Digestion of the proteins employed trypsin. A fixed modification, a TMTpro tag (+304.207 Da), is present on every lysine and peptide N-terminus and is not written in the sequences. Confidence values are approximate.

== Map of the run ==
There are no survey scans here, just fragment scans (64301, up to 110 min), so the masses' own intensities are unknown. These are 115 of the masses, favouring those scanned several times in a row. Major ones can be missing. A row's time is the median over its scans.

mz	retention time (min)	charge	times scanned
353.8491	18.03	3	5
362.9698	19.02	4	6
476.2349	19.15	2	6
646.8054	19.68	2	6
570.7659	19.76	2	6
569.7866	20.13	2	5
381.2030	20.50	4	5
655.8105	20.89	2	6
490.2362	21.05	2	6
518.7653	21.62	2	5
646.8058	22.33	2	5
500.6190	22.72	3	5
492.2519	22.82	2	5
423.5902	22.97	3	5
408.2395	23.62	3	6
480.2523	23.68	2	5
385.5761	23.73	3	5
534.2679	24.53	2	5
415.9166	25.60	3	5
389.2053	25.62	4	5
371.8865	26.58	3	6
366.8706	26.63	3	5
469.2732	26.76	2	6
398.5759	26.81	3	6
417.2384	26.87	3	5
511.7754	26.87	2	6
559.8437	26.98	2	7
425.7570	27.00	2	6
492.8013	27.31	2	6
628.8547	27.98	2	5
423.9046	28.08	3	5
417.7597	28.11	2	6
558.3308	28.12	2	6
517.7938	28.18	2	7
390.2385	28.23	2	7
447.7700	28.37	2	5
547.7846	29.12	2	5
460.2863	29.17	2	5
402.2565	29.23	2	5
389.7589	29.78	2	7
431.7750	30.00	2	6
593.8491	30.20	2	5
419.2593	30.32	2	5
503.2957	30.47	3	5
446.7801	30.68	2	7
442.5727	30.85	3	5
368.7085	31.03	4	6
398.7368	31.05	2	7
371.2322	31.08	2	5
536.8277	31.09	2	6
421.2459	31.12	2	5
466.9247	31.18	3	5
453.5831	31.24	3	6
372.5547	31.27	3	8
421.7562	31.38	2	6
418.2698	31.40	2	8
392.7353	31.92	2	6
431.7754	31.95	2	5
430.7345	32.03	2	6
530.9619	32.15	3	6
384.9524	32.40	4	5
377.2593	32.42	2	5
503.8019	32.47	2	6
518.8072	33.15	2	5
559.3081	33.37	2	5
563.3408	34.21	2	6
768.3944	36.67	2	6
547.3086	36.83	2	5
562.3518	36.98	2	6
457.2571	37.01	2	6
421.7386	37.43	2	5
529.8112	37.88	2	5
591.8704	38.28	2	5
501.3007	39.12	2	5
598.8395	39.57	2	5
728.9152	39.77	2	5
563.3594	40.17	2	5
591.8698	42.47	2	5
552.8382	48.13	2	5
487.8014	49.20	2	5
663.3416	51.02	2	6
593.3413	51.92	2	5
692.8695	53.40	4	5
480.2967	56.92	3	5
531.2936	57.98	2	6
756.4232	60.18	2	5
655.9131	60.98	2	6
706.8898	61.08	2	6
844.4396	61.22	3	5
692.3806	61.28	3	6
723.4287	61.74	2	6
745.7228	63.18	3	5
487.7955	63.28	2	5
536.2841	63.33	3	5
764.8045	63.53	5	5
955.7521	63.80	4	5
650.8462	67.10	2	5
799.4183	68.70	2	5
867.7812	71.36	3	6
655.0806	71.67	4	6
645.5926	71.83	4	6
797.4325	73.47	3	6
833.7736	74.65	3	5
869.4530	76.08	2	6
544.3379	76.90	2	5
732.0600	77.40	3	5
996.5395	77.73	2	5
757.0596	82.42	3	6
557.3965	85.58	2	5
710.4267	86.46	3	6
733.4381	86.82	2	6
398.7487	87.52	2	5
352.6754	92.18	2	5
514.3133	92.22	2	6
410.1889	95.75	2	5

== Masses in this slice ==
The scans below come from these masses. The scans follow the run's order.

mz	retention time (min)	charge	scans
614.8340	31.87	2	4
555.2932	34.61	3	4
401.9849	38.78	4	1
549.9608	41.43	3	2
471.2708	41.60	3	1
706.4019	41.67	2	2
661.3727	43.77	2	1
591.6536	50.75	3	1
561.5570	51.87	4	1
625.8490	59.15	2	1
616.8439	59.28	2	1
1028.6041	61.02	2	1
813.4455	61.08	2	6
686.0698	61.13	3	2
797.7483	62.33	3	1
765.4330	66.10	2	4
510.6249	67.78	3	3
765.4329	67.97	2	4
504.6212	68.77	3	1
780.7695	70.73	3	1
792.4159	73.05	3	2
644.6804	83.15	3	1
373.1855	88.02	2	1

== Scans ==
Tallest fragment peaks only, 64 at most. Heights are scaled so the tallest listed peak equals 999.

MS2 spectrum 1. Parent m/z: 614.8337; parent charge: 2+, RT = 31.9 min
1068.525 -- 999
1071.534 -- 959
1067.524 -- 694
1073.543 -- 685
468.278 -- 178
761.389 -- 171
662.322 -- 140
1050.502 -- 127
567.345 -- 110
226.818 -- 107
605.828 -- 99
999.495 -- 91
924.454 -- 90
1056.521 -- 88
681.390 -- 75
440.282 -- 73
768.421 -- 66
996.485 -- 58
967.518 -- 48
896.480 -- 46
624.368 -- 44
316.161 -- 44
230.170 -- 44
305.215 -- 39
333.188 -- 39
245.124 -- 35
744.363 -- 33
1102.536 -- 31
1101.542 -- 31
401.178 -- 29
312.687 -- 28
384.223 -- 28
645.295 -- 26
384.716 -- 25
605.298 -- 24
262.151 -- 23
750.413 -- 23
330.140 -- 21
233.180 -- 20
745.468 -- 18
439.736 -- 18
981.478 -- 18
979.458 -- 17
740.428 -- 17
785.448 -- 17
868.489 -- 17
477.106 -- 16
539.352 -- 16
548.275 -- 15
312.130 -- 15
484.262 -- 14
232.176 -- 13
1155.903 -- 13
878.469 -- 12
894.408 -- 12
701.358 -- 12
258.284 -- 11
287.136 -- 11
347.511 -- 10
Candidate: YVGGSQASR
Confidence in the match: 0.99
Assigned peaks: 245.124 y(2)-NH3+; 262.151 y(2)+; 287.136 SQA internal; 305.215 cleaved tag; 316.161 y(3)-NH3+; 330.140 GGSQ internal; 333.188 y(3)+; 440.282 a(1)+; 468.278 b(1)+; 539.352 a(2)+; 548.275 y(5)+; 567.345 b(2)+; 605.298 y(6)+; 605.828 precursor-H2O++; 624.368 b(3)+; 645.295 y(7)-NH3+; 662.322 y(7)+; 681.390 b(4)+; 740.428 a(5)+; 744.363 y(8)-NH3+; 750.413 b(5)-H2O+; 761.389 y(8)+; 768.421 b(5)+; 868.489 a(6)+; 878.469 b(6)-H2O+; 896.480 b(6)+; 967.518 b(7)+

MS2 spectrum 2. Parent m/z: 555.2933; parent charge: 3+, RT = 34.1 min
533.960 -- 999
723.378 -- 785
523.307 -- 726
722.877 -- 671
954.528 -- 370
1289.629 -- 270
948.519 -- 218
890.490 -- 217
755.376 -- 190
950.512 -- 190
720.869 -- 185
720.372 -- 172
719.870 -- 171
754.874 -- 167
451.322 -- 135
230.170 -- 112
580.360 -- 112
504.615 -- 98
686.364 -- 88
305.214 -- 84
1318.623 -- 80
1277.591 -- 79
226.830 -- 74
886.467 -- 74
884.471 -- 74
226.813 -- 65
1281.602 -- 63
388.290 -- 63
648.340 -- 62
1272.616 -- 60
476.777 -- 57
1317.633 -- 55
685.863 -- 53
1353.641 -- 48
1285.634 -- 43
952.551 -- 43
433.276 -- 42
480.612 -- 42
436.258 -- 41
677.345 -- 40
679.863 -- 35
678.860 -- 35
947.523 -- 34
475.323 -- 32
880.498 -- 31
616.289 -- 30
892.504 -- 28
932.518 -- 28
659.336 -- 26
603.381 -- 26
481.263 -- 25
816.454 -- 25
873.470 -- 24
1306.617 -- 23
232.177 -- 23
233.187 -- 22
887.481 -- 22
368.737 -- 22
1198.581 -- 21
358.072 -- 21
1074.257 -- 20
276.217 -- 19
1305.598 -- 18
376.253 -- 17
Candidate: MM(ox)ESEREK
Confidence in the match: 0.85
Also possible: M(ox)MESEREK, 0.05
Assigned peaks for the leading candidate: 305.214 cleaved tag; 368.737 y(3)++; 436.258 b(1)+; 451.322 y(1)+; 476.777 y(5)++; 533.960 precursor-CH4SO+++; 580.360 y(2)+; 648.340 b(3)-CH4SO+; 952.551 y(5)+

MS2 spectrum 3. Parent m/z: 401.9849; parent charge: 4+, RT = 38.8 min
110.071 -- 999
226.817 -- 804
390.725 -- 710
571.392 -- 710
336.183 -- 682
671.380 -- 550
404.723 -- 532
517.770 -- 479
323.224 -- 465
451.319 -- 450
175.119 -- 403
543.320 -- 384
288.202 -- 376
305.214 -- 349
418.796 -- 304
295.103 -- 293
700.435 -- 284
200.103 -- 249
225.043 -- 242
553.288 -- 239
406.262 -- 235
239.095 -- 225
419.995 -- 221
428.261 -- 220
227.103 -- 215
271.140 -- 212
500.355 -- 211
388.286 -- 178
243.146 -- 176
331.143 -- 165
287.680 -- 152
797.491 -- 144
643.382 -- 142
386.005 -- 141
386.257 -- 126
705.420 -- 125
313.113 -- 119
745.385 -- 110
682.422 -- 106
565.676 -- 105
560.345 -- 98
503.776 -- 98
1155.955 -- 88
Candidate: THQHPEAVLIR
Confidence in the match: 0.99
Assigned peaks: 110.071 Imm-H; 175.119 y(1)+; 227.103 PE internal; 288.202 y(2)+; 305.214 cleaved tag; 404.723 b(4)++; 406.262 b(1)+; 500.355 y(4)+; 517.770 b(6)++; 543.320 b(2)+; 553.288 b(7)++; 571.392 y(5)+; 643.382 a(3)+; 671.380 b(3)+; 682.422 y(6)-H2O+; 700.435 y(6)+; 797.491 y(7)+

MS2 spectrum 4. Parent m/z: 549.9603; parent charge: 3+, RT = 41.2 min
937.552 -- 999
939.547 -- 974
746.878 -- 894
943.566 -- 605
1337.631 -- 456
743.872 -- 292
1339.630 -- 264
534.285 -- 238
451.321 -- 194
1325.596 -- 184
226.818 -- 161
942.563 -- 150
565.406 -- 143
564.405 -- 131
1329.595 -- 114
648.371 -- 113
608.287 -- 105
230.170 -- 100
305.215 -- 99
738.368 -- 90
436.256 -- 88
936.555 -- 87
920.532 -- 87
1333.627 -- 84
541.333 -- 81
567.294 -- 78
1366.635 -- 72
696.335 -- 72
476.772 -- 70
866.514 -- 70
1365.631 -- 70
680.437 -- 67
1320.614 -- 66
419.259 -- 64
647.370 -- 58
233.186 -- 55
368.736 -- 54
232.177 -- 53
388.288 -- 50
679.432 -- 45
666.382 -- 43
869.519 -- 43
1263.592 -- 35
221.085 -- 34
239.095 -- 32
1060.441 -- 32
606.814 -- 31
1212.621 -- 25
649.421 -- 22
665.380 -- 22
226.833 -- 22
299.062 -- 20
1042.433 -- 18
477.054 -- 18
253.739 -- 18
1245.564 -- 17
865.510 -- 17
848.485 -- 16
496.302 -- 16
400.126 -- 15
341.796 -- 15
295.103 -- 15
Relative to scan 2, this peptide measures about 16.00 Da lighter. The peaks in common include that scan's b(1)+, y(1)+, y(3)++ and y(5)++.
Candidate: MMESEREK
Confidence in the match: 0.90
Assigned peaks: 305.215 cleaved tag; 368.736 y(3)++; 436.256 b(1)+; 451.321 y(1)+; 476.772 y(5)++; 567.294 b(2)+; 606.814 y(7)++; 696.335 b(3)+; 848.485 y(4)-NH3+; 865.510 y(4)+; 1212.621 y(7)+

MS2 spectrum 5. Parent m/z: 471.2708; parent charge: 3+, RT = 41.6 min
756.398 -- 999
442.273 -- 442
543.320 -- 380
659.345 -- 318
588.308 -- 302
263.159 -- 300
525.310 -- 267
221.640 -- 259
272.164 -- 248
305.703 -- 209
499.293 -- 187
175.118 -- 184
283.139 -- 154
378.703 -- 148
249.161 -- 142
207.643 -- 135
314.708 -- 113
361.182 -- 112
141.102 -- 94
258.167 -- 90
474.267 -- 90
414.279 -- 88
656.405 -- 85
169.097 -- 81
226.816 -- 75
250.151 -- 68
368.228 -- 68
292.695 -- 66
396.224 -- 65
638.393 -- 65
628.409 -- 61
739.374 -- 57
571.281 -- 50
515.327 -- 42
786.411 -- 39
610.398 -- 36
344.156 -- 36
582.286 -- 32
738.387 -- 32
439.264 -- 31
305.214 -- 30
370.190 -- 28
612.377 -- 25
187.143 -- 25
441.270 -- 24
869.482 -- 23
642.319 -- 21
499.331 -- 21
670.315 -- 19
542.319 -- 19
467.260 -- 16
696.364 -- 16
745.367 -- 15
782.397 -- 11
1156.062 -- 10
Candidate: HTIPANIADR
Confidence in the match: 0.99
Assigned peaks: 141.102 PA-CO internal; 169.097 PA internal; 175.118 y(1)+; 221.640 b(1)++; 263.159 b(2)-H2O++; 272.164 b(2)++; 283.139 PAN internal; 305.214 cleaved tag; 344.156 y(3)-NH3+; 361.182 y(3)+; 368.228 b(4)-H2O++; 370.190 y(7)-NH3++; 378.703 y(7)++; 396.224 IPAN internal; 414.279 a(1)+; 442.273 b(1)+; 467.260 PANIA internal; 474.267 y(4)+; 515.327 a(2)+; 525.310 b(2)-H2O+; 543.320 b(2)+; 571.281 y(5)-NH3+; 582.286 PANIAD internal; 588.308 y(5)+; 628.409 a(3)+; 638.393 b(3)-H2O+; 642.319 y(6)-NH3+; 656.405 b(3)+; 659.345 y(6)+; 738.387 y(7)-H2O+; 739.374 y(7)-NH3+; 756.398 y(7)+; 869.482 y(8)+

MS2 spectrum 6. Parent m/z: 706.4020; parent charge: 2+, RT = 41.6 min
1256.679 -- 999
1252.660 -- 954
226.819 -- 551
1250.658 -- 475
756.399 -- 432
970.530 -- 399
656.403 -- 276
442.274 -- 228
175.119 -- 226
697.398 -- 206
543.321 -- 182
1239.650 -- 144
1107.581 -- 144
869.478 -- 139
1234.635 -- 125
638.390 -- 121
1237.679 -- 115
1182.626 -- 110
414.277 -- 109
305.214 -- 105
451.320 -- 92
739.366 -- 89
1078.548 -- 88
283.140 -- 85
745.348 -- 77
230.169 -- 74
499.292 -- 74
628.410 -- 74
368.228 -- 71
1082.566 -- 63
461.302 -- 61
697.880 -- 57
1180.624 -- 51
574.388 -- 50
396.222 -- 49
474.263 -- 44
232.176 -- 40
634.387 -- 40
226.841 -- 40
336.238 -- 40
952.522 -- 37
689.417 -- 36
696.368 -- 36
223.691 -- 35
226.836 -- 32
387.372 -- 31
The same neutral mass as scan 5, in a different charge state and at about the same time. Recurring here: that scan's b(1)+, b(2)+, b(3)+, y(1)+, y(4)+, y(7)+ and y(8)+.
Candidate: HTIPANIADR
Confidence in the match: 0.99
Assigned peaks: 175.119 y(1)+; 283.140 PAN internal; 305.214 cleaved tag; 396.222 IPAN internal; 414.277 a(1)+; 442.274 b(1)+; 474.263 y(4)+; 543.321 b(2)+; 628.410 a(3)+; 638.390 b(3)-H2O+; 656.403 b(3)+; 697.398 precursor-H2O++; 697.880 precursor-NH3++; 739.366 y(7)-NH3+; 756.399 y(7)+; 869.478 y(8)+; 952.522 y(9)-H2O+; 970.530 y(9)+; 1237.679 b(9)+

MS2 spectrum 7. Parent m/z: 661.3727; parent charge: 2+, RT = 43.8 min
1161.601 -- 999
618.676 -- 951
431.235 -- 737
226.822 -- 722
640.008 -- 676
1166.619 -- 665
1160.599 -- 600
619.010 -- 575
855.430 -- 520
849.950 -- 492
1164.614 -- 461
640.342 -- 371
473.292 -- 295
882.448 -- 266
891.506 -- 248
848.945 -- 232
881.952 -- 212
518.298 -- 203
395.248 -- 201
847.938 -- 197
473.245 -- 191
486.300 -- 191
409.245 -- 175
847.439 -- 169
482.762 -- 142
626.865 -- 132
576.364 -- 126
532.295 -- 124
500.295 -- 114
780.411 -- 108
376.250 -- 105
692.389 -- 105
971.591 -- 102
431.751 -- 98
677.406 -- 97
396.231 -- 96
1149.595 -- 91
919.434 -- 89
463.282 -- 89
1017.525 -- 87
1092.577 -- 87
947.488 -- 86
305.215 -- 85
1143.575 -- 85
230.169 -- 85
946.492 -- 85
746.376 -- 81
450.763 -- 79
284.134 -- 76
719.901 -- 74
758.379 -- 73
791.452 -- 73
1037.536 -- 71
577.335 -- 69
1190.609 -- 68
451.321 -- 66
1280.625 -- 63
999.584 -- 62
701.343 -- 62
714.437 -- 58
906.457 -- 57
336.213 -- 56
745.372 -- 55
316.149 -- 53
Candidate: ASITVDAQGR
Confidence in the match: 0.90
Assigned peaks: 305.215 cleaved tag; 376.250 b(1)+; 431.235 y(4)+; 463.282 b(2)+; 576.364 b(3)+; 677.406 b(4)+; 746.376 y(7)+; 891.506 b(6)+; 946.492 y(9)+; 947.488 y(9)+ 13C

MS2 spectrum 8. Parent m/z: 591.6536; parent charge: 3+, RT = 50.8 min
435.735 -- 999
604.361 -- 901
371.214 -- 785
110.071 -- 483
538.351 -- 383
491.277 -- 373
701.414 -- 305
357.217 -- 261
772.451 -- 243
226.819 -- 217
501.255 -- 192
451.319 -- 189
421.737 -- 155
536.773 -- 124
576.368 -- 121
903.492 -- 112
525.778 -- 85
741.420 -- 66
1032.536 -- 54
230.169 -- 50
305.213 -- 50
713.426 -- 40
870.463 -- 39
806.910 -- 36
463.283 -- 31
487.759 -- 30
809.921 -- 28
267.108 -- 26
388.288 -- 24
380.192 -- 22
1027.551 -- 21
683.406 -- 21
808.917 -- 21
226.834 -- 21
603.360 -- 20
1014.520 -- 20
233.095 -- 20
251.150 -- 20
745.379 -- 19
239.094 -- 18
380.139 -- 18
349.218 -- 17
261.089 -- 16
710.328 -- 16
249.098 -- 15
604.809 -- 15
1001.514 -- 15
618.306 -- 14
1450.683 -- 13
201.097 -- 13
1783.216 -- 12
Candidate: GELHEMAYSK
Confidence in the match: 0.99
Assigned peaks: 110.071 Imm-H; 233.095 EM-CO internal; 249.098 HE-H2O internal; 251.150 LH internal; 261.089 EM internal; 267.108 HE internal; 305.213 cleaved tag; 371.214 b(4)++; 380.192 ELH internal; 435.735 b(5)++; 451.319 y(1)+; 463.283 a(2)+; 491.277 b(2)+; 501.255 b(6)++; 536.773 b(7)++; 538.351 y(2)+; 576.368 a(3)+; 604.361 b(3)+; 618.306 b(8)++; 683.406 y(3)-H2O+; 701.414 y(3)+; 713.426 a(4)+; 741.420 b(4)+; 772.451 y(4)+; 870.463 b(5)+; 903.492 y(5)+; 1014.520 y(6)-H2O+; 1032.536 y(6)+

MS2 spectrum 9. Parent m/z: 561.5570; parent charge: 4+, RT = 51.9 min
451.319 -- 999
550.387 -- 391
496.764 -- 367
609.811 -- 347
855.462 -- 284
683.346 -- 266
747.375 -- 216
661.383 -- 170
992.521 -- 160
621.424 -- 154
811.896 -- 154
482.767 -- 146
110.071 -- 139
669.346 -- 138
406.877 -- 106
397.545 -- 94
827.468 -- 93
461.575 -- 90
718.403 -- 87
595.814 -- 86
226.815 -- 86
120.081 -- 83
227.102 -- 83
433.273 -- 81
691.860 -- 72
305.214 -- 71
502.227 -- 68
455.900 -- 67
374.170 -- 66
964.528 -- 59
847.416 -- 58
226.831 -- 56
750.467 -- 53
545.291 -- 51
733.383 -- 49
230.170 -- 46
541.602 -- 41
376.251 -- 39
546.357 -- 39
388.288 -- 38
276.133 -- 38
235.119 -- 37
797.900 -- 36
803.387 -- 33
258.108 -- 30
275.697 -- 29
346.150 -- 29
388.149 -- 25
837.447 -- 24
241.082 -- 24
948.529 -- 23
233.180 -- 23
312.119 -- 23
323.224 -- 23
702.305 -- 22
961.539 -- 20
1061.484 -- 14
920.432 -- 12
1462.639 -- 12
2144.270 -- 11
Candidate: AGLDGHHPEFQEAVK
Confidence in the match: 0.99
Assigned peaks: 110.071 Imm-H; 120.081 Imm-F; 227.102 PE internal; 235.119 HP internal; 258.108 QE internal; 275.697 y(2)++; 276.133 FQ internal; 305.214 cleaved tag; 374.170 PEF internal; 376.251 b(1)+; 406.877 b(9)+++; 433.273 b(2)+; 451.319 y(1)+; 455.900 b(10)+++; 496.764 b(7)++; 502.227 PEFQ internal; 541.602 b(12)+++; 545.291 b(8)++; 546.357 b(3)+; 550.387 y(2)+; 609.811 b(9)++; 621.424 y(3)+; 661.383 b(4)+; 683.346 b(10)++; 702.305 PEFQEA internal; 718.403 b(5)+; 747.375 b(11)++; 750.467 y(4)+; 803.387 b(12)-NH3++; 811.896 b(12)++; 827.468 a(6)+; 837.447 b(6)-H2O+; 847.416 b(13)++; 855.462 b(6)+; 964.528 a(7)+; 992.521 b(7)+

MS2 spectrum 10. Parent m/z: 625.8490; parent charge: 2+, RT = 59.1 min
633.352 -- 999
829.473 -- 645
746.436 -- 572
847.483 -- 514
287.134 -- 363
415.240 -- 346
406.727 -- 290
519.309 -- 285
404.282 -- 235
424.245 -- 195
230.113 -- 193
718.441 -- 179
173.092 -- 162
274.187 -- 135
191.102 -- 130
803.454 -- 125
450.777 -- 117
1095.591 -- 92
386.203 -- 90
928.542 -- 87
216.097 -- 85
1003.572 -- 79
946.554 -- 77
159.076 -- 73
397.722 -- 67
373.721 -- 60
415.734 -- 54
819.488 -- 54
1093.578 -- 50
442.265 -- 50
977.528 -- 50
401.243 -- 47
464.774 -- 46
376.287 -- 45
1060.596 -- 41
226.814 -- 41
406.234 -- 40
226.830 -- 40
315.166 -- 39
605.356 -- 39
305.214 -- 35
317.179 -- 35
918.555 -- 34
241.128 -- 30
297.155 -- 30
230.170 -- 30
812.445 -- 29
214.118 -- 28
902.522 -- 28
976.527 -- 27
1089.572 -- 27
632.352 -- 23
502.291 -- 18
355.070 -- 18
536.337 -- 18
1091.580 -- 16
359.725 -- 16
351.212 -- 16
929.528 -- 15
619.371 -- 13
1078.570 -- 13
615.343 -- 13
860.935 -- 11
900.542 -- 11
Candidate: VDNLTVGGTA
Confidence in the match: 0.99
Assigned peaks: 159.076 GT internal; 173.092 y(2)-H2O+; 191.102 y(2)+; 214.118 VGG internal; 216.097 GGT internal; 230.113 y(3)-H2O+; 287.134 y(4)-H2O+; 305.214 cleaved tag; 315.166 TVGG internal; 376.287 a(1)+; 386.203 y(5)-H2O+; 404.282 b(1)+; 519.309 b(2)+; 605.356 a(3)+; 615.343 b(3)-H2O+; 633.352 b(3)+; 718.441 a(4)+; 746.436 b(4)+; 819.488 a(5)+; 829.473 b(5)-H2O+; 847.483 b(5)+; 918.555 a(6)+; 928.542 b(6)-H2O+; 929.528 b(6)-NH3+; 946.554 b(6)+; 1003.572 b(7)+; 1060.596 b(8)+

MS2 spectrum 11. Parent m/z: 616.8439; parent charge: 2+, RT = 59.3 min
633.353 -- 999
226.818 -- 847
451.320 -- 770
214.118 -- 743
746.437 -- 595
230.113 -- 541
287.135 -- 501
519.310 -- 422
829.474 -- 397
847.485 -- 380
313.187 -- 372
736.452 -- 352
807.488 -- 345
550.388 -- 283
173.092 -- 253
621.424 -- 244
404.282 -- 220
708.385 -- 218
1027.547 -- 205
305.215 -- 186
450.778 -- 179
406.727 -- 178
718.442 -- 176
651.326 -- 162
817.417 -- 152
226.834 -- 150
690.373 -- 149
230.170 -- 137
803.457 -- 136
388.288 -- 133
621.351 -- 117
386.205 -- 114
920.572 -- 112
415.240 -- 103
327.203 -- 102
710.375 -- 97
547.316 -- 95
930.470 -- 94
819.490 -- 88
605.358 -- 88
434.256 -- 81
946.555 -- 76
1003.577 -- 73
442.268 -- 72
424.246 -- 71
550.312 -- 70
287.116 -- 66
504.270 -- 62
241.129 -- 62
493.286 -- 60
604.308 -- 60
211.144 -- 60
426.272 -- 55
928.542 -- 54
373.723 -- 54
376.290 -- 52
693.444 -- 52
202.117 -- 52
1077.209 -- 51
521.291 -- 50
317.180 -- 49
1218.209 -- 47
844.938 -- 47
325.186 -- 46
Compared with scan 10, the neutral mass is about 18.01 Da lighter. Recurring here: that scan's b(1)+, b(2)+, b(3)+, b(4)+, b(5)+, b(6)+ and b(7)+. Shifted by that mass: scan 10's y(2)+ to 173.092.
Candidate: VDNLTVGGT(-h2o)A
Confidence in the match: 0.85
Assigned peaks: 173.092 y(2)+; 214.118 VGG internal; 230.113 y(3)+; 287.135 y(4)+; 305.215 cleaved tag; 376.290 a(1)+; 386.205 y(5)+; 404.282 b(1)+; 519.310 b(2)+; 605.358 a(3)+; 633.353 b(3)+; 718.442 a(4)+; 746.437 b(4)+; 819.490 a(5)+; 829.474 b(5)-H2O+; 847.485 b(5)+; 928.542 b(6)-H2O+; 946.555 b(6)+; 1003.577 b(7)+

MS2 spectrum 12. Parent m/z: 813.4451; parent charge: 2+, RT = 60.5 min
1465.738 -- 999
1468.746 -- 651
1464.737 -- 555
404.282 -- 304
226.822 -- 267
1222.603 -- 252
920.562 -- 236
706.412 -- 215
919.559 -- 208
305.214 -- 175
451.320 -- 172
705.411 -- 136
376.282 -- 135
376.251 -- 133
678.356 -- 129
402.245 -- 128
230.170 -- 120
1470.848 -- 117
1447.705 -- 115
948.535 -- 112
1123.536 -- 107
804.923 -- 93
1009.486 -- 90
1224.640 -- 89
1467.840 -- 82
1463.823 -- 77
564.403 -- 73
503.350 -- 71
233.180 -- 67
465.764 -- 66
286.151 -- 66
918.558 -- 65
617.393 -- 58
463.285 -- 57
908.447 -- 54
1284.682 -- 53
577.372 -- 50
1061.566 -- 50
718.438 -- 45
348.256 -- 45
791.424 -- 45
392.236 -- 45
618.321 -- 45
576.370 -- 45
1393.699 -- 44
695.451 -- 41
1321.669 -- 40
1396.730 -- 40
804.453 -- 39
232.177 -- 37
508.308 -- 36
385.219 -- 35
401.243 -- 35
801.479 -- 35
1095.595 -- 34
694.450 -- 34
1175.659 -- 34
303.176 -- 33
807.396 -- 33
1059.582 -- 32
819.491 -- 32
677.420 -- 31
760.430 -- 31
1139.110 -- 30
Candidate: VVNTTEFEVQR
Confidence in the match: 0.99
Assigned peaks: 286.151 y(2)-NH3+; 303.176 y(2)+; 305.214 cleaved tag; 385.219 y(3)-NH3+; 402.245 y(3)+; 404.282 b(1)+; 503.350 b(2)+; 617.393 b(3)+; 678.356 y(5)+; 718.438 b(4)+; 801.479 b(5)-H2O+; 804.923 precursor-NH3++; 807.396 y(6)+; 819.491 b(5)+; 908.447 y(7)+; 948.535 b(6)+; 1009.486 y(8)+; 1095.595 b(7)+; 1123.536 y(9)+; 1222.603 y(10)+; 1224.640 b(8)+

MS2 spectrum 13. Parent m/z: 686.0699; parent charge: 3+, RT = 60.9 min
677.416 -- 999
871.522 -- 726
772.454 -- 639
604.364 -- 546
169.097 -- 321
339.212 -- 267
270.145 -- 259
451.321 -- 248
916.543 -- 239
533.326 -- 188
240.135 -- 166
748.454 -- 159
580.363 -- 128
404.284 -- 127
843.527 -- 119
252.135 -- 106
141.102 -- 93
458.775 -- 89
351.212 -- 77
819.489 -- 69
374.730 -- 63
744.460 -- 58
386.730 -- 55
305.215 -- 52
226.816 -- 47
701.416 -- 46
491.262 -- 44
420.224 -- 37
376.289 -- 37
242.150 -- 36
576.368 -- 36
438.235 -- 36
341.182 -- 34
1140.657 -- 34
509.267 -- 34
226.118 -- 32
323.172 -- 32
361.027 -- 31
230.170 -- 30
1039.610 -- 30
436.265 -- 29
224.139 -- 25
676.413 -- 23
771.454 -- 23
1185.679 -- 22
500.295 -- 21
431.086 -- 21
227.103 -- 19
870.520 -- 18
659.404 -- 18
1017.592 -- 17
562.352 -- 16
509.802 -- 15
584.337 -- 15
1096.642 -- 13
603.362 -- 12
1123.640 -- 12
Candidate: VEAPAVPATPAAPEK
Confidence in the match: 0.99
Assigned peaks: 141.102 AP-CO internal; 169.097 AP internal; 227.103 PE internal; 240.135 APA internal; 252.135 PAT-H2O internal; 270.145 PAT internal; 305.215 cleaved tag; 339.212 y(3)++; 341.182 ATPA internal; 374.730 y(4)++; 376.289 a(1)+; 404.284 b(1)+; 438.235 PATPA internal; 451.321 y(1)+; 458.775 y(6)++; 500.295 y(7)-H2O++; 533.326 b(2)+; 562.352 y(2)-H2O+; 576.368 a(3)+; 580.363 y(2)+; 584.337 y(9)-H2O++; 604.364 b(3)+; 659.404 y(3)-H2O+; 677.416 y(3)+; 701.416 b(4)+; 744.460 a(5)+; 748.454 y(4)+; 772.454 b(5)+; 819.489 y(5)+; 843.527 a(6)+; 871.522 b(6)+; 916.543 y(6)+; 1017.592 y(7)+; 1039.610 b(8)+; 1140.657 b(9)+; 1185.679 y(9)+

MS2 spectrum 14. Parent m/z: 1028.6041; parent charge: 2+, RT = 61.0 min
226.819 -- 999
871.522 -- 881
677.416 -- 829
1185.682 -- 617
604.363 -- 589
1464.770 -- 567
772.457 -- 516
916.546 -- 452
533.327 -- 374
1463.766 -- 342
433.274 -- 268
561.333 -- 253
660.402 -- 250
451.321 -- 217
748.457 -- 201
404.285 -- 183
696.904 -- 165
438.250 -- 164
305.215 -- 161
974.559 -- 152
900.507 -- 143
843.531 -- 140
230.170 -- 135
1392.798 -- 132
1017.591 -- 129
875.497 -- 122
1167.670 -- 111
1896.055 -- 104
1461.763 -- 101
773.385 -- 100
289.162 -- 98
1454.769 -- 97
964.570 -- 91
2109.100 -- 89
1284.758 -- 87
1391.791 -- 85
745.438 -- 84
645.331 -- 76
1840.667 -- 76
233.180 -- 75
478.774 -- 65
The same neutral mass as scan 13, in a different charge state and at about the same time. The peaks in common include scan 13's b(5)+, b(6)+, y(1)+, y(3)+, y(4)+, y(6)+, y(7)+ and y(9)+.
Candidate: VEAPAVPATPAAPEK
Confidence in the match: 0.99
Assigned peaks: 305.215 cleaved tag; 404.285 b(1)+; 451.321 y(1)+; 533.327 b(2)+; 604.363 b(3)+; 677.416 y(3)+; 748.457 y(4)+; 772.457 b(5)+; 843.531 a(6)+; 871.522 b(6)+; 916.546 y(6)+; 1017.591 y(7)+; 1167.670 y(9)-H2O+; 1185.682 y(9)+; 1284.758 y(10)+

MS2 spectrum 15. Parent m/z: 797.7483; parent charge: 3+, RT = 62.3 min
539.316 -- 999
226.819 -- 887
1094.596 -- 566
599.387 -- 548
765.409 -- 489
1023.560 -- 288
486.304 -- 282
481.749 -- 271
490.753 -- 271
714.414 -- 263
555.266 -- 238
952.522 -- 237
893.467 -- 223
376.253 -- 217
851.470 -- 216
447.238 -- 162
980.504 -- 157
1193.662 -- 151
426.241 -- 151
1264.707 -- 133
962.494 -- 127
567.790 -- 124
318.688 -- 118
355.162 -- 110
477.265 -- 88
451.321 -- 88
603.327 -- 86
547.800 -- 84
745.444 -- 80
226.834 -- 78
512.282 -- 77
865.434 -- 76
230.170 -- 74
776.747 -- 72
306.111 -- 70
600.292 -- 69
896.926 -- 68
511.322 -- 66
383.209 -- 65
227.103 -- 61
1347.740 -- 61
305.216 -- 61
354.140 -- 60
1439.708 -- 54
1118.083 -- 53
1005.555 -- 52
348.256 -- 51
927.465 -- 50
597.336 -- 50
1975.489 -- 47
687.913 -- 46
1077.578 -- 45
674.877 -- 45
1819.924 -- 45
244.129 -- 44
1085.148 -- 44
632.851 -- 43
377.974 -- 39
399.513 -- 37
Candidate: AYPEQSM(ox)AVAATHDLPTLR
Confidence in the match: 0.99
Assigned peaks: 227.103 PE internal; 244.129 AAT internal; 305.216 cleaved tag; 306.111 SM(ox)A internal; 348.256 a(1)+; 354.140 THD internal; 355.162 PEQ internal; 376.253 b(1)+; 426.241 y(7)++; 486.304 y(4)+; 511.322 a(2)+; 512.282 y(9)++; 539.316 b(2)+; 547.800 y(10)++; 597.336 y(11)++; 599.387 y(5)+; 632.851 y(12)++; 714.414 y(6)+; 765.409 b(4)+; 851.470 y(7)+; 893.467 b(5)+; 896.926 b(14)++; 952.522 y(8)+; 962.494 b(6)-H2O+; 980.504 b(6)+; 1005.555 y(9)-H2O+; 1023.560 y(9)+; 1077.578 y(10)-NH3+; 1094.596 y(10)+; 1193.662 y(11)+; 1264.707 y(12)+; 1347.740 y(13)-CH4SO+; 1439.708 b(11)+

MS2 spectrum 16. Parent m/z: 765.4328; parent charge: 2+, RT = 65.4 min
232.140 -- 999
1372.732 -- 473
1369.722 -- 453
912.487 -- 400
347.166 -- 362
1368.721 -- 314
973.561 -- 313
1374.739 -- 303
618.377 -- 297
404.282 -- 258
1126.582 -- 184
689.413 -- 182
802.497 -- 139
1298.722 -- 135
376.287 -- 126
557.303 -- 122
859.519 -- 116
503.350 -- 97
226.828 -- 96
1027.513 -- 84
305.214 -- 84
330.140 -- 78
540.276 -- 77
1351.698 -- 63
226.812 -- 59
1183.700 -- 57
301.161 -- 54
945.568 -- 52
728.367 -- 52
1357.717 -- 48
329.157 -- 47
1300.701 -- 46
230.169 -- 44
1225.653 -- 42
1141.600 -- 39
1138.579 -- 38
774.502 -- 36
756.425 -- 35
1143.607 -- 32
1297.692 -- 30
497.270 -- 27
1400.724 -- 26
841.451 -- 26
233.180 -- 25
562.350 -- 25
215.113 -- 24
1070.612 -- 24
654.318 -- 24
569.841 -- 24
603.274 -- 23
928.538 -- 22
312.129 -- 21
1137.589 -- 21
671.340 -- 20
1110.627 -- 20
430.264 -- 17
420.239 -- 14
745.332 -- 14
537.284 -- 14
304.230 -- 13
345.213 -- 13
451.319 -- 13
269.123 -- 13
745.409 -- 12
Candidate: VVDALGNPIDGR
Confidence in the match: 0.99
Assigned peaks: 215.113 y(2)-NH3+; 232.140 y(2)+; 269.123 GNP internal; 305.214 cleaved tag; 329.157 y(3)-H2O+; 330.140 y(3)-NH3+; 347.166 y(3)+; 376.287 a(1)+; 404.282 b(1)+; 503.350 b(2)+; 540.276 y(5)-NH3+; 557.303 y(5)+; 618.377 b(3)+; 654.318 y(6)-NH3+; 671.340 y(6)+; 689.413 b(4)+; 728.367 y(7)+; 756.425 precursor-H2O++; 774.502 a(5)+; 802.497 b(5)+; 841.451 y(8)+; 859.519 b(6)+; 912.487 y(9)+; 945.568 a(7)+; 973.561 b(7)+; 1027.513 y(10)+; 1070.612 b(8)+; 1126.582 y(11)+; 1183.700 b(9)+; 1298.722 b(10)+

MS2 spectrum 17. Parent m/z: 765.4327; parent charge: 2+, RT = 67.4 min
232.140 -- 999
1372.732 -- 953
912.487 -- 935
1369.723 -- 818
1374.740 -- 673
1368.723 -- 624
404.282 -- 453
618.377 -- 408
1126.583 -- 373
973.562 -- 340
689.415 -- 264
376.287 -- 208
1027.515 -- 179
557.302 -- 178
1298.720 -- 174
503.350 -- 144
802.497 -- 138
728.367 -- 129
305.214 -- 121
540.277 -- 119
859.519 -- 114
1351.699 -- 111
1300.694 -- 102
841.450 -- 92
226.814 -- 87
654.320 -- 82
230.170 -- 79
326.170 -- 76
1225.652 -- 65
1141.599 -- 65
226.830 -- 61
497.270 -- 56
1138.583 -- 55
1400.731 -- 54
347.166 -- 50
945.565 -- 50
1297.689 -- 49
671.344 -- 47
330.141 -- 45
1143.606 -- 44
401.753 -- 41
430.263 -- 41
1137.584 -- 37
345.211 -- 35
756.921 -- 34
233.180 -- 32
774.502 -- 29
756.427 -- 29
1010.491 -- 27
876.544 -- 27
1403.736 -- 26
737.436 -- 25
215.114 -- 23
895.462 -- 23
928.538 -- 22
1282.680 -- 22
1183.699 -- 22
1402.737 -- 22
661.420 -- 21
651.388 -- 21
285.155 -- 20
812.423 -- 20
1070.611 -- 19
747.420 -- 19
Same precursor as scan 16, but 2 min later. Shared peaks include that scan's y(3)+, y(5)+, y(6)+, y(7)+, y(8)+, y(9)+, y(10)+ and y(11)+.
Candidate: VVDALGNPIDGR
Confidence in the match: 0.99
Assigned peaks: 215.114 y(2)-NH3+; 232.140 y(2)+; 285.155 LGN internal; 305.214 cleaved tag; 326.170 PID internal; 330.141 y(3)-NH3+; 347.166 y(3)+; 376.287 a(1)+; 404.282 b(1)+; 503.350 b(2)+; 540.277 y(5)-NH3+; 557.302 y(5)+; 618.377 b(3)+; 654.320 y(6)-NH3+; 661.420 a(4)+; 671.344 y(6)+; 689.415 b(4)+; 728.367 y(7)+; 756.427 precursor-H2O++; 756.921 precursor-NH3++; 774.502 a(5)+; 802.497 b(5)+; 841.450 y(8)+; 859.519 b(6)+; 895.462 y(9)-NH3+; 912.487 y(9)+; 945.565 a(7)+; 973.562 b(7)+; 1010.491 y(10)-NH3+; 1027.515 y(10)+; 1070.611 b(8)+; 1126.583 y(11)+; 1183.699 b(9)+; 1298.720 b(10)+

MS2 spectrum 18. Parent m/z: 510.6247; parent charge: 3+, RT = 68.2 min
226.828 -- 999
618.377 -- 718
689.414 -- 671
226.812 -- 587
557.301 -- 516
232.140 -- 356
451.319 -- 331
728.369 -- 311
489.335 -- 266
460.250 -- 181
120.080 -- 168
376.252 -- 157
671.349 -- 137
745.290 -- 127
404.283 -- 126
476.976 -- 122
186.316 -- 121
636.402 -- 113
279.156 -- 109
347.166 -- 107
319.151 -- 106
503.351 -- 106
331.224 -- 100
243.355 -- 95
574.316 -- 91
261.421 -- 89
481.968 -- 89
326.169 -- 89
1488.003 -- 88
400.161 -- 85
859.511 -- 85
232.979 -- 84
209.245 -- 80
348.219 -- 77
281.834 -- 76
The same neutral mass as scan 16, at another charge, but 3 min later. The peaks in common include scan 16's b(3)+, b(4)+, b(6)+, y(2)+, y(3)+, y(5)+, y(6)+ and y(7)+.
Candidate: VVDALGNPIDGR
Confidence in the match: 0.99
Assigned peaks: 232.140 y(2)+; 279.156 y(5)++; 326.169 PID internal; 347.166 y(3)+; 404.283 b(1)+; 460.250 y(4)+; 503.351 b(2)+; 557.301 y(5)+; 618.377 b(3)+; 671.349 y(6)+; 689.414 b(4)+; 728.369 y(7)+; 859.511 b(6)+

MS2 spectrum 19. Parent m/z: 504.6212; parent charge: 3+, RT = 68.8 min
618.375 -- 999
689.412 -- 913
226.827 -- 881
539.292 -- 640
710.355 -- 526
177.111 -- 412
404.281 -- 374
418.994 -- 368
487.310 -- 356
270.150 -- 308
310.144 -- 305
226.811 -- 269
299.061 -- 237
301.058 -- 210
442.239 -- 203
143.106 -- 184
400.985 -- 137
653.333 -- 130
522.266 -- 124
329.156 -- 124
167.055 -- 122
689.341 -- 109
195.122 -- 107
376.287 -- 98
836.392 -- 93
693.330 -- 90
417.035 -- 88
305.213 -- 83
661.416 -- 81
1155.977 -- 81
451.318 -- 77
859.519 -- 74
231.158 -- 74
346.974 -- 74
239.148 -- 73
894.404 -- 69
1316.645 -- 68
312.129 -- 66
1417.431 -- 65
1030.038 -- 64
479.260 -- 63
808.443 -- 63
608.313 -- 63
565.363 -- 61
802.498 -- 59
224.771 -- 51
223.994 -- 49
Relative to scan 17, this peptide measures about 18.01 Da lighter. Recurring here: that scan's b(1)+, b(3)+, b(4)+, b(5)+ and b(6)+. Moved by the same mass: that scan's y(3)+ to 329.156, y(5)+ to 539.292, y(6)+ to 653.333, y(7)+ to 710.355.
Candidate: VVDALGNPID(-h2o)GR
Confidence in the match: 0.85
Assigned peaks: 270.150 y(5)++; 305.213 cleaved tag; 312.129 y(3)-NH3+; 329.156 y(3)+; 376.287 a(1)+; 404.281 b(1)+; 442.239 y(4)+; 522.266 y(5)-NH3+; 539.292 y(5)+; 618.375 b(3)+; 653.333 y(6)+; 661.416 a(4)+; 689.412 b(4)+; 693.330 y(7)-NH3+; 710.355 y(7)+; 802.498 b(5)+; 859.519 b(6)+

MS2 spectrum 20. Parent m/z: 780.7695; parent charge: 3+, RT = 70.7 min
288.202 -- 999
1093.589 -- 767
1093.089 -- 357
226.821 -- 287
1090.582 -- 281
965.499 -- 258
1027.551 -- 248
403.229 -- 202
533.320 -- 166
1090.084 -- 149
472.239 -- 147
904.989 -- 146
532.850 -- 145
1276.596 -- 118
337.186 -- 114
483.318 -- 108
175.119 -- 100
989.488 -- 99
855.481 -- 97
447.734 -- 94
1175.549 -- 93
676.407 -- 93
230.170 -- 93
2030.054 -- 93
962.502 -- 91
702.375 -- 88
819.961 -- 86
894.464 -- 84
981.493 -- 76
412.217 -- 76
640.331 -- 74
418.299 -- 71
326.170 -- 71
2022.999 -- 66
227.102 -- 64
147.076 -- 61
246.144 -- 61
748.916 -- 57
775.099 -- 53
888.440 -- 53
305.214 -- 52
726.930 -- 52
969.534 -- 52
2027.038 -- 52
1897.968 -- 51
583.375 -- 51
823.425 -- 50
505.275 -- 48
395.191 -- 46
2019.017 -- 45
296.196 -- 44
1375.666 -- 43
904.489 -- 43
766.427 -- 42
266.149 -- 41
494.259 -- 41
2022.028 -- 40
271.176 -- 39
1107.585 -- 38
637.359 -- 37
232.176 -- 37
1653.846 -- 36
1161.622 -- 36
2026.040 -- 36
Candidate: LDKVTGETGEAIDDLR
Confidence in the match: 0.99
Assigned peaks: 175.119 y(1)+; 271.176 y(2)-NH3+; 288.202 y(2)+; 305.214 cleaved tag; 403.229 y(3)+; 418.299 b(1)+; 483.318 b(3)++; 532.850 b(4)++; 533.320 b(2)+; 583.375 b(5)++; 676.407 b(7)++; 702.375 y(6)+; 726.930 b(8)++; 819.961 b(10)++; 855.481 b(11)++; 888.440 y(8)+; 904.489 y(14)++; 969.534 b(13)++; 989.488 y(9)+; 1175.549 y(11)+; 1276.596 y(12)+; 1375.666 y(13)+

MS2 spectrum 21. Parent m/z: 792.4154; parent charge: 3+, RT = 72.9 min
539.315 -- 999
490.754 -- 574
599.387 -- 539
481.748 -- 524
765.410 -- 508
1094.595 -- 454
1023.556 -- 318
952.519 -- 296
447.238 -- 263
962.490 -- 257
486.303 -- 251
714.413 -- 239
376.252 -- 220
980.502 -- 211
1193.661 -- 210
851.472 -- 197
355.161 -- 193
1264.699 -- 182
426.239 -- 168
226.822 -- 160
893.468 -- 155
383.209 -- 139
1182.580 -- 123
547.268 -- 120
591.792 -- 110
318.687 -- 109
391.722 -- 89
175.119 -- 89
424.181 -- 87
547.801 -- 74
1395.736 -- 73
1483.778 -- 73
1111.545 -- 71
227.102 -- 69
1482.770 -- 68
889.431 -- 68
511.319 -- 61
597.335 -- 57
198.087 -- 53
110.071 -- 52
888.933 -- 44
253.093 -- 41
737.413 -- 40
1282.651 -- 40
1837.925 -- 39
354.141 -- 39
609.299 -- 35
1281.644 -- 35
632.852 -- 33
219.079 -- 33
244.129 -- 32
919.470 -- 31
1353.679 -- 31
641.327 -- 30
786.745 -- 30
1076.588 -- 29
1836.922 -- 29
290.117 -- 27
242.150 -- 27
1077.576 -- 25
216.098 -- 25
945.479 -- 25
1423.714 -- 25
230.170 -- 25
Compared with scan 15, this peptide measures about 16.00 Da lighter. The peaks in common include that scan's y(8)+, y(9)+, y(10)+, y(10)++, y(11)+, y(11)++, y(12)+ and y(12)++. Shifted by that mass, divided by the ion's charge: that scan's b(11)+ to 1423.714, b(14)++ to 888.933.
Candidate: AYPEQSMAVAATHDLPTLR
Confidence in the match: 0.99
Assigned peaks: 110.071 Imm-H; 175.119 y(1)+; 198.087 QS-H2O internal; 216.098 QS internal; 219.079 SM internal; 227.102 PE internal; 242.150 AVA internal; 244.129 AAT internal; 253.093 HD internal; 290.117 SMA internal; 354.141 THD internal; 355.161 PEQ internal; 376.252 b(1)+; 426.239 y(7)++; 486.303 y(4)+; 511.319 a(2)+; 539.315 b(2)+; 547.801 y(10)++; 597.335 y(11)++; 599.387 y(5)+; 632.852 y(12)++; 714.413 y(6)+; 737.413 a(4)+; 765.410 b(4)+; 786.745 precursor-NH3+++; 851.472 y(7)+; 888.933 b(14)++; 889.431 b(14)++ 13C; 893.468 b(5)+; 945.479 b(15)++; 952.519 y(8)+; 962.490 b(6)-H2O+; 980.502 b(6)+; 1023.556 y(9)+; 1076.588 y(10)-H2O+; 1077.576 y(10)-NH3+; 1094.595 y(10)+; 1111.545 b(7)+; 1182.580 b(8)+; 1193.661 y(11)+; 1264.699 y(12)+; 1281.644 b(9)+; 1282.651 b(9)+ 13C; 1395.736 y(13)+; 1423.714 b(11)+; 1482.770 y(14)+; 1483.778 y(14)+ 13C; 1836.922 y(17)+; 1837.925 y(17)+ 13C

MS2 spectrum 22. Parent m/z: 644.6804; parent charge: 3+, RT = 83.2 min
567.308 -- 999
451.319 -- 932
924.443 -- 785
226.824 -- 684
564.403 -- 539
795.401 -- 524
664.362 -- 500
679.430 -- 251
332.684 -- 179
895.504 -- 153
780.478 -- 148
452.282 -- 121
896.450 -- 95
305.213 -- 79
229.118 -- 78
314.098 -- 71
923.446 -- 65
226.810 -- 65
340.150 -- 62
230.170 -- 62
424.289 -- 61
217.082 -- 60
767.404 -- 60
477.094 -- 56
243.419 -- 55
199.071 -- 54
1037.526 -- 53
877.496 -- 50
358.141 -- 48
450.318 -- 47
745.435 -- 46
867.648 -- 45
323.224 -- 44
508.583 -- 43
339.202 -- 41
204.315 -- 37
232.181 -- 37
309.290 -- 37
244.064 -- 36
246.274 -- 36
Candidate: FDPMEIDTDIK
Confidence in the match: 0.99
Assigned peaks: 199.071 DT-H2O internal; 217.082 DT internal; 229.118 ID internal; 305.213 cleaved tag; 358.141 PME internal; 424.289 a(1)+; 451.319 y(1)+; 452.282 b(1)+; 564.403 y(2)+; 567.308 b(2)+; 664.362 b(3)+; 679.430 y(3)+; 767.404 a(4)+; 780.478 y(4)+; 795.401 b(4)+; 877.496 y(5)-H2O+; 895.504 y(5)+; 896.450 a(5)+; 924.443 b(5)+; 1037.526 b(6)+

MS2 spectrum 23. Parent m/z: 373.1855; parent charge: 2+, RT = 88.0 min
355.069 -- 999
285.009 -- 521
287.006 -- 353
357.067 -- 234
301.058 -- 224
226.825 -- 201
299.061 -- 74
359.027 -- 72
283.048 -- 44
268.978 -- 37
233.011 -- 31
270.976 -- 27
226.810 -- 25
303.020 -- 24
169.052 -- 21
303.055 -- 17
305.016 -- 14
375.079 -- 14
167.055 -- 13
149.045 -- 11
Candidate: unknown

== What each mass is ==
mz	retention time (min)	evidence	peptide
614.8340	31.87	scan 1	YVGGSQASR
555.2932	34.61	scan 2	MM(ox)ESEREK (site uncertain)
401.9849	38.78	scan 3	THQHPEAVLIR
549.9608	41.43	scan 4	MMESEREK
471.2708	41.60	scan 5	HTIPANIADR
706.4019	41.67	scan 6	HTIPANIADR
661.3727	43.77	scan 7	ASITVDAQGR
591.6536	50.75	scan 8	GELHEMAYSK
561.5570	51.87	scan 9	AGLDGHHPEFQEAVK
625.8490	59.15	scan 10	VDNLTVGGTA
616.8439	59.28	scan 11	VDNLTVGGT(-h2o)A
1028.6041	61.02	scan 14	VEAPAVPATPAAPEK
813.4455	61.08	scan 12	VVNTTEFEVQR
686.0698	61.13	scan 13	VEAPAVPATPAAPEK
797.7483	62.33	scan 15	AYPEQSM(ox)AVAATHDLPTLR
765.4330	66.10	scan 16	VVDALGNPIDGR
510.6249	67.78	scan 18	VVDALGNPIDGR
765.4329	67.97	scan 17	VVDALGNPIDGR
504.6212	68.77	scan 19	VVDALGNPID(-h2o)GR
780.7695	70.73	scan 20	LDKVTGETGEAIDDLR
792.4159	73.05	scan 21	AYPEQSMAVAATHDLPTLR
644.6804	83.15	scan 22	FDPMEIDTDIK
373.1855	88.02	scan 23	no label